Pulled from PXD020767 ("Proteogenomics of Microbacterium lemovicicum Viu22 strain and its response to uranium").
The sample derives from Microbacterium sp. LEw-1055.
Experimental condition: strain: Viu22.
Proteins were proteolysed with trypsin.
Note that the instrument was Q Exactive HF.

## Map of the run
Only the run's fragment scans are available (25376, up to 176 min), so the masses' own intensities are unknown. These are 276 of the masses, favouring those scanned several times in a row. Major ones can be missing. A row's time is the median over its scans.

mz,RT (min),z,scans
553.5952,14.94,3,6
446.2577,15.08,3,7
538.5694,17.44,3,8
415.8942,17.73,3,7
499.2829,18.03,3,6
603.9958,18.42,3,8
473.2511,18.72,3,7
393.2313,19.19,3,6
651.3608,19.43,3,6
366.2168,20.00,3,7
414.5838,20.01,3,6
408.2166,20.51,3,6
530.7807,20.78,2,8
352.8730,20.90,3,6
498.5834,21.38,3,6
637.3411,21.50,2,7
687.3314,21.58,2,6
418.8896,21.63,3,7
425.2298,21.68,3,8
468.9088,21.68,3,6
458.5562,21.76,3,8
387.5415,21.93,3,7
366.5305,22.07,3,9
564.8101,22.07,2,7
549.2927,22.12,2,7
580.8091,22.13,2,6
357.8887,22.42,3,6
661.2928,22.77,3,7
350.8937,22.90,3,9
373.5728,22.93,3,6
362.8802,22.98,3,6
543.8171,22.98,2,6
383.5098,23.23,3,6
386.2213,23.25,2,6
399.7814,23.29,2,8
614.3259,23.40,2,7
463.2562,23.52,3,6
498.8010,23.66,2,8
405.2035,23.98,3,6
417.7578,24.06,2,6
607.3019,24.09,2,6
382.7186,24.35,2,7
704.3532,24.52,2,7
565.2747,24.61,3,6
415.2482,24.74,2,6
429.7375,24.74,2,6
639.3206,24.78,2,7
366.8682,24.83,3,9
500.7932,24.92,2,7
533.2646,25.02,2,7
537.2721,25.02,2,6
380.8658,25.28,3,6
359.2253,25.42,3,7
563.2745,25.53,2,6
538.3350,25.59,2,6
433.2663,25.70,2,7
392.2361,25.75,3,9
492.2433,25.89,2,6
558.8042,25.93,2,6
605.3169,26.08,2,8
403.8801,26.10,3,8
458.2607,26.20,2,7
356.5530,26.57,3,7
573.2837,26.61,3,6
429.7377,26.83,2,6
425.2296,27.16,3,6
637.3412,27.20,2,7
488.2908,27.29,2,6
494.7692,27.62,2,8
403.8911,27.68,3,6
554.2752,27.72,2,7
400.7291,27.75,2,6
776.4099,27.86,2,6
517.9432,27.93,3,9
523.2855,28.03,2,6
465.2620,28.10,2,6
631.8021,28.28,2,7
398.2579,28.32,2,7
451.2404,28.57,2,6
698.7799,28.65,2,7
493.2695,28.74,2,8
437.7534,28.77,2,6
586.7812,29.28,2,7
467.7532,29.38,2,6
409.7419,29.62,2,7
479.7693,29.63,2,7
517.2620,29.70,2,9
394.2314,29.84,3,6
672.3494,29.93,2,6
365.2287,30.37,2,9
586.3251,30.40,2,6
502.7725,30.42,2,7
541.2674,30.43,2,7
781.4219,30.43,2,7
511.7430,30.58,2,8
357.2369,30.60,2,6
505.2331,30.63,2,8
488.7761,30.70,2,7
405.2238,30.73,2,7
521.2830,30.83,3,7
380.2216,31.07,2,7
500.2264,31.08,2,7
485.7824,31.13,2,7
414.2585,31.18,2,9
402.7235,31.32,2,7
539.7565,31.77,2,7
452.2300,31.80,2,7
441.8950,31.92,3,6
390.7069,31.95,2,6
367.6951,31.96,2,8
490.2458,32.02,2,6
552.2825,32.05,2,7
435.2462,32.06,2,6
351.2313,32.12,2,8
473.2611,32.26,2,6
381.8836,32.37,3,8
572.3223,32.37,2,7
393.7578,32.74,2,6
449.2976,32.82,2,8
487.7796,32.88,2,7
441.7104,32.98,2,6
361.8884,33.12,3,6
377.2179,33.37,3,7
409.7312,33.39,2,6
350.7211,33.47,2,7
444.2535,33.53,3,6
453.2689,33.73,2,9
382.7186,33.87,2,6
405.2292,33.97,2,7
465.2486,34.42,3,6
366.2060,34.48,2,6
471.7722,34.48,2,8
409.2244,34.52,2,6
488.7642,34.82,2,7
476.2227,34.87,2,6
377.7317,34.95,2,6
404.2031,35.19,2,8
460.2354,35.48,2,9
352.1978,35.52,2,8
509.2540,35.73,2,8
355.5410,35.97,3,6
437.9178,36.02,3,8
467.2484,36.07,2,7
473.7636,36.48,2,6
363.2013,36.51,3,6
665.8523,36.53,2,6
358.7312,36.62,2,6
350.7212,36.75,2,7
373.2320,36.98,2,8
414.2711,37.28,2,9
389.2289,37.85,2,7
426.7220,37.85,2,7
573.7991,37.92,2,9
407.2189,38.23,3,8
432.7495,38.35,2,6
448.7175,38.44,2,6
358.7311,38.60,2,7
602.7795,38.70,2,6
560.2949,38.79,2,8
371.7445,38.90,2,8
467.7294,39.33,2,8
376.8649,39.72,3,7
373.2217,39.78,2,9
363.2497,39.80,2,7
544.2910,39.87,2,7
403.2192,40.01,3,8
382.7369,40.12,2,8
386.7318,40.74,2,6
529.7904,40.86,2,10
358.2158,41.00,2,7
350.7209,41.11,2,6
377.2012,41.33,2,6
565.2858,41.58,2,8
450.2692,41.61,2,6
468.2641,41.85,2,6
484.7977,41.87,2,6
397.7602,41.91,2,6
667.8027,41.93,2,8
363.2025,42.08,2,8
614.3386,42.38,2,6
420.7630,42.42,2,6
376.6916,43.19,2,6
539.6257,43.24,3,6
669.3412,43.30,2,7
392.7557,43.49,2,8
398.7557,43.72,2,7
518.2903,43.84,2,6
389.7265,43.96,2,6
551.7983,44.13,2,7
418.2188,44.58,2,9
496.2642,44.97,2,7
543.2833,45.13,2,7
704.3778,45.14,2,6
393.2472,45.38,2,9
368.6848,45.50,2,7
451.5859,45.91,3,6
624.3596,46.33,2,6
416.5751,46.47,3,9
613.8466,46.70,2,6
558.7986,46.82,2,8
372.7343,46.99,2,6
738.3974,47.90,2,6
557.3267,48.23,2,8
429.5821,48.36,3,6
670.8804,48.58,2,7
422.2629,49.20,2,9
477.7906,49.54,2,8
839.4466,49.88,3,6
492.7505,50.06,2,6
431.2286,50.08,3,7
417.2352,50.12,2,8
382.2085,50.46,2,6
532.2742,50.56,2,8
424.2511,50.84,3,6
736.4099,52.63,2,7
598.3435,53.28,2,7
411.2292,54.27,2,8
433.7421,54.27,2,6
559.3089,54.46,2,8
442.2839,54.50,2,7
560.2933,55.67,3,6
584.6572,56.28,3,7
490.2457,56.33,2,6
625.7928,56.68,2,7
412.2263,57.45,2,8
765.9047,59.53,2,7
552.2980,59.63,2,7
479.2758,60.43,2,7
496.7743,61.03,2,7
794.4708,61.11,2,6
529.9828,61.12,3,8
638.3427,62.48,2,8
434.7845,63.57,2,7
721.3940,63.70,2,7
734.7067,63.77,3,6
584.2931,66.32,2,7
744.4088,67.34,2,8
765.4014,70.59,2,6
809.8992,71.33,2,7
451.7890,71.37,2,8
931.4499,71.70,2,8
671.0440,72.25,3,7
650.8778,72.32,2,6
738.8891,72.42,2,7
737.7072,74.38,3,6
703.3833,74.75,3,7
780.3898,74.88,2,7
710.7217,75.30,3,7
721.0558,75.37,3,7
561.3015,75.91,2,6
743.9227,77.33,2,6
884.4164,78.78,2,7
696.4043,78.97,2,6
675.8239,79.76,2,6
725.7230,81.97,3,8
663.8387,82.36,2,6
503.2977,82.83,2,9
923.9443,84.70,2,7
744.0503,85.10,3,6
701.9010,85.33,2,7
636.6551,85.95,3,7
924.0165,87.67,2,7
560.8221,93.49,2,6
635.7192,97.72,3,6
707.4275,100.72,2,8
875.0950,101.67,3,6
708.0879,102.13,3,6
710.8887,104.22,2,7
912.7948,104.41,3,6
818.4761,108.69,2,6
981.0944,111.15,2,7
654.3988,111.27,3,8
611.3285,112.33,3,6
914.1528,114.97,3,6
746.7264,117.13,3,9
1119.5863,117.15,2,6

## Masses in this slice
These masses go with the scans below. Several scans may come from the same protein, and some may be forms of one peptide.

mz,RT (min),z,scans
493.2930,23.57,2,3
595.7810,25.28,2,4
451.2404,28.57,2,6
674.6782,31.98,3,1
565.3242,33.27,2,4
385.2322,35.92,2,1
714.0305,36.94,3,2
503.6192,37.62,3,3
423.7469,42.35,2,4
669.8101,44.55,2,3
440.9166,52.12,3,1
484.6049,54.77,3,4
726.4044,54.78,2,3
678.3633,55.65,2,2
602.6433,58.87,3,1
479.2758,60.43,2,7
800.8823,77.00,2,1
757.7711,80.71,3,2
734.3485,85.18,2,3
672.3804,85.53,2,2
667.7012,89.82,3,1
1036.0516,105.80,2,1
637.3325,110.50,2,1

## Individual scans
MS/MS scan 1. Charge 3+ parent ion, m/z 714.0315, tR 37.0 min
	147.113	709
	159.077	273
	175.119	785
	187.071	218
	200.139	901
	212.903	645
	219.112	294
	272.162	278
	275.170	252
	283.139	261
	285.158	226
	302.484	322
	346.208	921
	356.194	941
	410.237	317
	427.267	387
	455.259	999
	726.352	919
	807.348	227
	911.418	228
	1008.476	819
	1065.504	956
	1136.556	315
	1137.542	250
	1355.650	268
Leading candidate: AKGETLSVAFAGPGQHQDAGAK
Confidence: 90%
Source protein: Fe-S cluster assembly protein SufB (RSA3_12935, A0A147F5H7, Microbacterium testaceum)
Matched peaks: 147.113: y(1), 159.077: GE-CO internal, 187.071: GE internal, 200.139: b(2), 219.112: AF internal, 275.170: y(3), 283.139: PGQ internal, 346.208: y(4), 726.352: y(7), 1008.476: y(10), 1065.504: y(11)

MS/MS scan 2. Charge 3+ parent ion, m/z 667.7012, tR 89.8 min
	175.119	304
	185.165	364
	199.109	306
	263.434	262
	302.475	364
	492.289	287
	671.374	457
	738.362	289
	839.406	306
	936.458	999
Leading candidate: VITKDNPLLAPTMDFIGR
Confidence: 90%
Matched peaks: 175.119: y(1), 185.165: a(2), 199.109: PT internal, 492.289: y(4), 671.374: b(6), 738.362: y(6), 839.406: y(7), 936.458: y(8)

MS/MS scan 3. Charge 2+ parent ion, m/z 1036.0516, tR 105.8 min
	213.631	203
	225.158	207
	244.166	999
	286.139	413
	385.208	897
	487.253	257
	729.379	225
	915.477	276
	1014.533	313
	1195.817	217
Leading candidate: VGIDLGTTNSVVSVLEGGEPK
Confidence: 90%
Source protein: Chaperone protein DnaK (dnaK, A0A147F7I9, Microbacterium testaceum)
Matched peaks: 244.166: y(2), 286.139: GID internal, 385.208: b(4), 487.253: y(5), 729.379: y(7), 915.477: y(9), 1014.533: y(10)

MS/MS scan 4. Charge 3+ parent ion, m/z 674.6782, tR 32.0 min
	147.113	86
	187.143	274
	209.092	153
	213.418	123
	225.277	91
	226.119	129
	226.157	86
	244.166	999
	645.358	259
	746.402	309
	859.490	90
Leading candidate: DKGTGKEQSMTITGGSSLPK
Confidence: 90%
Source protein: Chaperone protein DnaK (dnaK, A0A147F7I9, Microbacterium testaceum)
Matched peaks: 147.113: y(1), 226.119: b(2)-H2O, 226.157: y(2)-H2O, 244.166: y(2), 645.358: y(7), 746.402: y(8), 859.490: y(9)

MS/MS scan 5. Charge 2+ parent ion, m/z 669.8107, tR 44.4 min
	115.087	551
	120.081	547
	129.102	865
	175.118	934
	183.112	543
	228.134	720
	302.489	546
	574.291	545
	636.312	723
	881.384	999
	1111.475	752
Leading candidate: INTENMGQFER
Confidence: 90%
Source protein: Fe-S cluster assembly protein SufB (RSA3_12935, A0A147F5H7, Microbacterium testaceum)
Matched peaks: 120.081: immonium F, 175.118: y(1), 228.134: b(2), 636.312: y(5), 881.384: y(7), 1111.475: y(9)

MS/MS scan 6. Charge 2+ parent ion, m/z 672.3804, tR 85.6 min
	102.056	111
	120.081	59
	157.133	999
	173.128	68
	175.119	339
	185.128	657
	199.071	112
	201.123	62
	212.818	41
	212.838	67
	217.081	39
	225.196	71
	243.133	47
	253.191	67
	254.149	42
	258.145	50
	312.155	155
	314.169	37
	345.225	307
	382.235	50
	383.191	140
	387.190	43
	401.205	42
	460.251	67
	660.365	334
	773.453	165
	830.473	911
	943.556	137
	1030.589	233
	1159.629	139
Leading candidate: ALESLGISLDAVR
Confidence: 99%
Source protein: NDP-hexose 4-ketoreductase (NS220_05390, A0A147EZZ6, Microbacterium testaceum)
Matched peaks: 102.056: immonium E, 157.133: a(2), 173.128: SL-CO internal, 175.119: y(1), 185.128: b(2), 199.071: ES-H2O internal, 201.123: SL internal, 217.081: ES internal, 243.133: LE internal, 258.145: SLG internal, 314.169: b(3), 345.225: y(3), 383.191: b(4)-H2O, 387.190: ESLG internal, 401.205: b(4), 460.251: y(4), 660.365: y(6), 773.453: y(7), 830.473: y(8), 943.556: y(9), 1030.589: y(10), 1159.629: y(11)

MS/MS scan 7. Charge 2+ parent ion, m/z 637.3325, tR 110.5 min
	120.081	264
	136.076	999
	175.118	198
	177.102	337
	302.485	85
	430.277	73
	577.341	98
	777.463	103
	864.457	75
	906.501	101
Leading candidate: GFYESIFAALR
Confidence: 99%
Matched peaks: 120.081: immonium F, 136.076: immonium Y, 175.118: y(1), 177.102: a(2), 430.277: y(4), 577.341: y(5), 777.463: y(7), 906.501: y(8)

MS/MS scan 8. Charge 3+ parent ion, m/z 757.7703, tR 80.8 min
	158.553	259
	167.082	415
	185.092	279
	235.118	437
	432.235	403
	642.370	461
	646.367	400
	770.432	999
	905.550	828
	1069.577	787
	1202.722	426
Leading candidate: RFQPIQVAEPSLPHAINILK
Confidence: 90%
Source protein: NDP-hexose 4-ketoreductase (NS220_05390, A0A147EZZ6, Microbacterium testaceum)
Matched peaks: 167.082: PS-H2O internal, 185.092: PS internal, 235.118: PH internal, 432.235: b(3), 642.370: b(5), 646.367: PHAINI internal, 770.432: b(6), 905.550: y(8), 1069.577: b(9), 1202.722: y(11)

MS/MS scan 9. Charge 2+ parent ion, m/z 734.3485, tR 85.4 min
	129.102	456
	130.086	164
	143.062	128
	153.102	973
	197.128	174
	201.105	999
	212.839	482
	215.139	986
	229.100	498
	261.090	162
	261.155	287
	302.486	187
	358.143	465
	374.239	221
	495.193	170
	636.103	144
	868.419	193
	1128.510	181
Leading candidate: ELPMEYAMELNK
Confidence: 90%
Source protein: a variant or close relative of Fe-S cluster assembly protein SufB (RSA3_12935, A0A147F5H7, Microbacterium testaceum)
Matched peaks: 129.102: y(1)-H2O, 130.086: y(1)-NH3, 215.139: a(2), 261.155: y(2), 358.143: PME internal, 374.239: y(3), 495.193: MEYA internal, 868.419: y(7), 1128.510: y(9)

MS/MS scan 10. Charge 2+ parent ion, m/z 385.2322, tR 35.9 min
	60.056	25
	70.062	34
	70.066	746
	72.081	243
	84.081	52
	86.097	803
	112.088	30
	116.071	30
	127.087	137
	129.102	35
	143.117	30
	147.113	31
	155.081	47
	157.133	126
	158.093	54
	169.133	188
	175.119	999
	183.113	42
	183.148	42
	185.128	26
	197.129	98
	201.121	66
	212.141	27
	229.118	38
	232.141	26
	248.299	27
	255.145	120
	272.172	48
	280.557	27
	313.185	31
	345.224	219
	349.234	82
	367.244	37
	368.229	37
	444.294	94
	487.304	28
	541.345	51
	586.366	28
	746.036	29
Leading candidate: LDPVIGR
Confidence: 98%
Source protein: NDP-hexose 4-ketoreductase (NS220_05390, A0A147EZZ6, Microbacterium testaceum)
Matched peaks: 70.066: immonium P, 72.081: immonium V, 86.097: immonium L/I, 112.088: immonium R-NH3, 158.093: y(1)-NH3, 169.133: PV-CO internal, 175.119: y(1), 197.129: PV internal, 201.121: a(2), 229.118: b(2), 232.141: y(2), 345.224: y(3), 444.294: y(4), 541.345: y(5)

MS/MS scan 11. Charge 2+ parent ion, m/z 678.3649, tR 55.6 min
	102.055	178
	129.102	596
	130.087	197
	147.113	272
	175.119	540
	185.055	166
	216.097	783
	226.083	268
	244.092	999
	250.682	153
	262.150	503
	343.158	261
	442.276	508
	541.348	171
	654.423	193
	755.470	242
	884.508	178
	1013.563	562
Leading candidate: NEVEETIVPVAR
Confidence: 99%
Matched peaks: 102.055: immonium E, 175.119: y(1), 216.097: a(2), 226.083: b(2)-H2O, 244.092: b(2), 343.158: b(3), 442.276: y(4), 541.348: y(5), 654.423: y(6), 755.470: y(7), 884.508: y(8), 1013.563: y(9)

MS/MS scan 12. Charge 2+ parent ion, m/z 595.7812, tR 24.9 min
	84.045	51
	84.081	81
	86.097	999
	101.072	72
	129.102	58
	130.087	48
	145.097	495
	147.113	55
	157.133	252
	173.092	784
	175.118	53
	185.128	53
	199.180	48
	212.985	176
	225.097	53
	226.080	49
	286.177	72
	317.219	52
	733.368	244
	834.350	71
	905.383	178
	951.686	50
Leading candidate: TALAGDDDDAVK
Confidence: 90%
Source protein: Chaperone protein DnaK (dnaK, A0A147F7I9, Microbacterium testaceum)
Matched peaks: 84.081: immonium K-NH3, 86.097: immonium L/I, 129.102: y(1)-H2O, 130.087: y(1)-NH3, 145.097: a(2), 147.113: y(1), 157.133: AL-CO internal, 173.092: b(2), 185.128: AL internal, 286.177: b(3), 317.219: y(3), 834.350: y(8), 905.383: y(9)

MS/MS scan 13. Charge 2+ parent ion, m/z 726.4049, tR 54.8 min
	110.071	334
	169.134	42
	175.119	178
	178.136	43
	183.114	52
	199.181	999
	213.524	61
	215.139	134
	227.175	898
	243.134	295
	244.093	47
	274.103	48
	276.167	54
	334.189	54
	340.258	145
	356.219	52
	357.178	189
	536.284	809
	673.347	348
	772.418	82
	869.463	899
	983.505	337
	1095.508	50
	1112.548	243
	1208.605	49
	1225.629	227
Leading candidate: LILENPVHPYTR
Confidence: 99%
Matched peaks: 110.071: immonium H, 175.119: y(1), 199.181: a(2), 215.139: LE-CO internal, 227.175: b(2), 243.134: LE internal, 244.093: EN internal, 276.167: y(2), 334.189: PVH internal, 340.258: b(3), 356.219: ILE internal, 357.178: LEN internal, 536.284: y(4), 673.347: y(5), 772.418: y(6), 869.463: y(7), 983.505: y(8), 1112.548: y(9), 1208.605: y(10)-NH3, 1225.629: y(10)

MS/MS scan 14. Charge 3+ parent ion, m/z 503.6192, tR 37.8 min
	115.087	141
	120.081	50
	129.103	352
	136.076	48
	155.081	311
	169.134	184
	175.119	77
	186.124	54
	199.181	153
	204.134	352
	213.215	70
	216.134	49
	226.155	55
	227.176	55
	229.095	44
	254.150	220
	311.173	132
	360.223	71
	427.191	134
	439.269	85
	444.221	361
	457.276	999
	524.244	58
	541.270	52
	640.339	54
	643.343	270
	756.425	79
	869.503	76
Leading candidate: SKNNPVLIGEPGVGK
Confidence: 99%
Source protein: NDP-hexose 4-ketoreductase (NS220_05390, A0A147EZZ6, Microbacterium testaceum)
Matched peaks: 129.103: y(1)-H2O, 155.081: PG internal, 186.124: y(2)-H2O, 199.181: LI-CO internal, 204.134: y(2), 216.134: b(2), 227.176: LI internal, 229.095: NN internal, 254.150: PGV internal, 311.173: NPV internal, 360.223: y(4), 427.191: b(4)-NH3, 444.221: b(4), 457.276: y(5), 524.244: b(5)-NH3, 541.270: b(5), 640.339: b(6), 643.343: y(7), 756.425: y(8), 869.503: y(9)

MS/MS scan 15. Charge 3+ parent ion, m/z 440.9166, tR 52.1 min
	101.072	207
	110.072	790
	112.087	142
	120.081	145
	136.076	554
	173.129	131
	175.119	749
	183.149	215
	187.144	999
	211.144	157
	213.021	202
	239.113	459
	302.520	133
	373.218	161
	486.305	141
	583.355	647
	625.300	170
Leading candidate: HTGLTDIPLTPR
Confidence: 90%
Matched peaks: 110.072: immonium H, 112.087: immonium R-NH3, 175.119: y(1), 183.149: IP-CO internal, 211.144: IP internal, 239.113: b(2), 373.218: y(3), 486.305: y(4), 583.355: y(5), 625.300: b(6)

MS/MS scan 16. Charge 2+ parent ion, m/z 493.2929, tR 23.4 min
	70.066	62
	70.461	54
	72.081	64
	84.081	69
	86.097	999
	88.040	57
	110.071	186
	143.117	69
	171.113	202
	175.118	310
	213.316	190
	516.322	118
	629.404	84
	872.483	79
Leading candidate: LGADLNKVR
Confidence: 99%
Source protein: NDP-hexose 4-ketoreductase (NS220_05390, A0A147EZZ6, Microbacterium testaceum)
Matched peaks: 72.081: immonium V, 84.081: immonium K-NH3, 86.097: immonium L/I, 88.040: immonium D, 143.117: a(2), 171.113: b(2), 175.118: y(1), 516.322: y(4), 629.404: y(5), 872.483: y(8)

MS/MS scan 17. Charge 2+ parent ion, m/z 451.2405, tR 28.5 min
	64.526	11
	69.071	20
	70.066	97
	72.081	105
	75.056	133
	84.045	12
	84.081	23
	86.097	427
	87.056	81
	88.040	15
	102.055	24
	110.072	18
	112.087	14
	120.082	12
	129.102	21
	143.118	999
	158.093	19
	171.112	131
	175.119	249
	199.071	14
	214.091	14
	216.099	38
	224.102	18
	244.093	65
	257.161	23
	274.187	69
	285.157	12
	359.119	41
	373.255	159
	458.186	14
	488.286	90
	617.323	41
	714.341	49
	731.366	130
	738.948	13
Leading candidate: GINEDVVR
Confidence: 99%
Source protein: Fe-S cluster assembly protein SufB (RSA3_12935, A0A147F5H7, Microbacterium testaceum)
Matched peaks: 72.081: immonium V, 84.045: immonium E-H2O, 86.097: immonium L/I, 87.056: immonium N, 88.040: immonium D, 102.055: immonium E, 112.087: immonium R-NH3, 143.118: a(2), 158.093: y(1)-NH3, 171.112: b(2), 175.119: y(1), 216.099: NE-CO internal, 244.093: NE internal, 257.161: a(3), 274.187: y(2), 285.157: b(3), 359.119: NED internal, 373.255: y(3), 458.186: NEDV internal, 488.286: y(4), 617.323: y(5), 714.341: y(6)-NH3, 731.366: y(6)

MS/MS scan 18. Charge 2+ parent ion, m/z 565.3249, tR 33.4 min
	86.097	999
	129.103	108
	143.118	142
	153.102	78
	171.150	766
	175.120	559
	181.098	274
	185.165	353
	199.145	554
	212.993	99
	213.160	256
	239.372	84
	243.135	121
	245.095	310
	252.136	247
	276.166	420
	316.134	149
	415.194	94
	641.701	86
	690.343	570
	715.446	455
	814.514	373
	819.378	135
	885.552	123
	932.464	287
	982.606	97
Leading candidate: M[Oxidation]PAVAELVKR
Confidence: 99%
Source protein: a variant or close relative of Chaperone protein DnaK (dnaK, A0A147F7I9, Microbacterium testaceum)
Matched peaks: 86.097: immonium L/I, 175.120: y(1), 181.098: b(2)-CH4SO, 185.165: LV-CO internal, 213.160: LV internal, 243.135: EL internal, 245.095: b(2), 252.136: b(3)-CH4SO, 316.134: b(3), 715.446: y(6), 814.514: y(7), 885.552: y(8), 982.606: y(9)

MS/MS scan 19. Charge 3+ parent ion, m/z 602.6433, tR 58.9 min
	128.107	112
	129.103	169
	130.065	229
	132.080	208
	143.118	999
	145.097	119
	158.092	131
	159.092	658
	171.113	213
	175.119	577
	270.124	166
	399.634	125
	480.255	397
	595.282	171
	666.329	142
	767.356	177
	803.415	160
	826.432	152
Leading candidate: GILVDRGDAAATADSFAR
Confidence: 90%
Matched peaks: 143.118: a(2), 158.092: y(1)-NH3, 171.113: b(2), 175.119: y(1), 480.255: y(4), 595.282: y(5), 666.329: y(6), 767.356: y(7), 826.432: b(8)

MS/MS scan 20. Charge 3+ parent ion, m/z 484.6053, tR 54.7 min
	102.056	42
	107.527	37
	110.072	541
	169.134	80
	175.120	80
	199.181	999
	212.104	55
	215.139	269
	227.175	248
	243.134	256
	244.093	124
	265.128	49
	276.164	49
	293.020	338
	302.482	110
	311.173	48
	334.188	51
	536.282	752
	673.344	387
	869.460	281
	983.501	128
The same neutral mass as scan 13, at another charge and at about the same time. The peaks in common include that scan's b(2), y(1), y(2), y(4), y(5), y(7) and y(8).
Leading candidate: LILENPVHPYTR
Confidence: 99%
Matched peaks: 102.056: immonium E, 110.072: immonium H, 175.120: y(1), 199.181: a(2), 212.104: NP internal, 215.139: LE-CO internal, 227.175: b(2), 243.134: LE internal, 244.093: EN internal, 276.164: y(2), 311.173: NPV internal, 334.188: PVH internal, 536.282: y(4), 673.344: y(5), 869.460: y(7), 983.501: y(8)

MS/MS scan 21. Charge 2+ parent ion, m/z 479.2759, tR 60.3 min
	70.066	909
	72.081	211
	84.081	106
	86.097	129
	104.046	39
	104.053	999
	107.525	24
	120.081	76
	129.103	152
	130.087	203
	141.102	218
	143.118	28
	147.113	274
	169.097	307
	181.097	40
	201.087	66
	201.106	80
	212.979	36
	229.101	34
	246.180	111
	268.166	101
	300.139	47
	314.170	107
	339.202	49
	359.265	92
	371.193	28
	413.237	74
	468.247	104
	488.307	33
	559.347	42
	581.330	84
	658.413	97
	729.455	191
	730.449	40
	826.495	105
Leading candidate: MPAVAELVK
Confidence: 99%
Source protein: Chaperone protein DnaK (dnaK, A0A147F7I9, Microbacterium testaceum)
Matched peaks: 70.066: immonium P, 72.081: immonium V, 84.081: immonium K-NH3, 86.097: immonium L/I, 104.053: immonium M, 129.103: y(1)-H2O, 130.087: y(1)-NH3, 141.102: PA-CO internal, 147.113: y(1), 169.097: PA internal, 201.087: AE internal, 201.106: a(2), 229.101: b(2), 246.180: y(2), 268.166: PAV internal, 300.139: b(3), 314.170: AEL internal, 339.202: PAVA internal, 359.265: y(3), 371.193: AVAE internal, 413.237: VAEL internal, 468.247: PAVAE internal, 488.307: y(4), 559.347: y(5), 581.330: PAVAEL internal, 658.413: y(6), 729.455: y(7), 826.495: y(8)

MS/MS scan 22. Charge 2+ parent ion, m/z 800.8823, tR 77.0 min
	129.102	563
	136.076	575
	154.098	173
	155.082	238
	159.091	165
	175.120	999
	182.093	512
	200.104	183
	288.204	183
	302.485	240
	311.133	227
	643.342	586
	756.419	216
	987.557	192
Leading candidate: QAQSWEDLPEEIR
Confidence: 90%
Source protein: Fe-S cluster assembly protein SufB (RSA3_12935, A0A147F5H7, Microbacterium testaceum)
Matched peaks: 159.091: immonium W, 175.120: y(1), 182.093: b(2)-H2O, 200.104: b(2), 288.204: y(2), 311.133: b(3)-NH3, 643.342: y(5), 756.419: y(6)

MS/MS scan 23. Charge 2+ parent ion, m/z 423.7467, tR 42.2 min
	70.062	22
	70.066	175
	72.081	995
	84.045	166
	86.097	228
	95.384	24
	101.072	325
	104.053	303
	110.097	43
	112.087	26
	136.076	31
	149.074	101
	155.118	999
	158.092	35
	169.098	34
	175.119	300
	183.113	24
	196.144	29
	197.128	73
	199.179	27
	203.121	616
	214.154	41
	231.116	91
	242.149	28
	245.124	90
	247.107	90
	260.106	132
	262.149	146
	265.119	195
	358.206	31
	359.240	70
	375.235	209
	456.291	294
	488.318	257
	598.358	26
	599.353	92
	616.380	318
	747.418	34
Leading candidate: VMQILSR
Confidence: 99%
Source protein: NDP-hexose 4-ketoreductase (NS220_05390, A0A147EZZ6, Microbacterium testaceum)
Matched peaks: 72.081: immonium V, 84.045: immonium Q-NH3, 86.097: immonium L/I, 101.072: immonium Q, 104.053: immonium M, 112.087: immonium R-NH3, 158.092: y(1)-NH3, 175.119: y(1), 203.121: a(2), 214.154: QI-CO internal, 231.116: b(2), 242.149: QI internal, 245.124: y(2)-NH3, 260.106: MQ internal, 262.149: y(2), 358.206: y(3)-NH3, 375.235: y(3), 488.318: y(4), 599.353: y(5)-NH3, 616.380: y(5), 747.418: y(6)

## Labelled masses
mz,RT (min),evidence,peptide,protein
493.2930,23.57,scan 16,LGADLNKVR,NDP-hexose 4-ketoreductase (A0A147EZZ6)
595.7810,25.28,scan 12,TALAGDDDDAVK,dnaK
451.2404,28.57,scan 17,GINEDVVR,Fe-S cluster assembly protein SufB (A0A147F5H7)
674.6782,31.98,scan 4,DKGTGKEQSMTITGGSSLPK,dnaK
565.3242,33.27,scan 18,M[Oxidation]PAVAELVKR,a variant or close relative of dnaK
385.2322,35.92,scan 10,LDPVIGR,NDP-hexose 4-ketoreductase (A0A147EZZ6)
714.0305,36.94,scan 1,AKGETLSVAFAGPGQHQDAGAK,Fe-S cluster assembly protein SufB (A0A147F5H7)
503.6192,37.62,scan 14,SKNNPVLIGEPGVGK,NDP-hexose 4-ketoreductase (A0A147EZZ6)
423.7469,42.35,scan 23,VMQILSR,NDP-hexose 4-ketoreductase (A0A147EZZ6)
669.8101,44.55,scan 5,INTENMGQFER,Fe-S cluster assembly protein SufB (A0A147F5H7)
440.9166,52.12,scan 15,HTGLTDIPLTPR,-
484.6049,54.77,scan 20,LILENPVHPYTR,-
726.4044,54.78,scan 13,LILENPVHPYTR,-
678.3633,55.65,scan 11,NEVEETIVPVAR,-
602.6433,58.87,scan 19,GILVDRGDAAATADSFAR,-
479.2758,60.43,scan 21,MPAVAELVK,dnaK
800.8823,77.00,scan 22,QAQSWEDLPEEIR,Fe-S cluster assembly protein SufB (A0A147F5H7)
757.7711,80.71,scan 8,RFQPIQVAEPSLPHAINILK,NDP-hexose 4-ketoreductase (A0A147EZZ6)
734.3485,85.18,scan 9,ELPMEYAMELNK,a variant or close relative of Fe-S cluster assembly protein SufB (A0A147F5H7)
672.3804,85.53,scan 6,ALESLGISLDAVR,NDP-hexose 4-ketoreductase (A0A147EZZ6)
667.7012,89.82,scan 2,VITKDNPLLAPTMDFIGR,-
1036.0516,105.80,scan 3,VGIDLGTTNSVVSVLEGGEPK,dnaK
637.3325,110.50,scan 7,GFYESIFAALR,-

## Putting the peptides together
- Scans 1, 5, 9, 17 and 22: 5 peptides of Fe-S cluster assembly protein SufB (RSA3_12935, A0A147F5H7, Microbacterium testaceum) or of its close relatives.
- Scans 3, 4, 12, 18 and 21: 5 peptides of Chaperone protein DnaK (dnaK, A0A147F7I9, Microbacterium testaceum) or of its close relatives.
- Scans 6, 8, 10, 14, 16 and 23: 6 peptides of NDP-hexose 4-ketoreductase (NS220_05390, A0A147EZZ6, Microbacterium testaceum). These scans cover residues 48-60, 127-135, 188-194, 201-207, 209-223 and 342-361 of its 841 residues.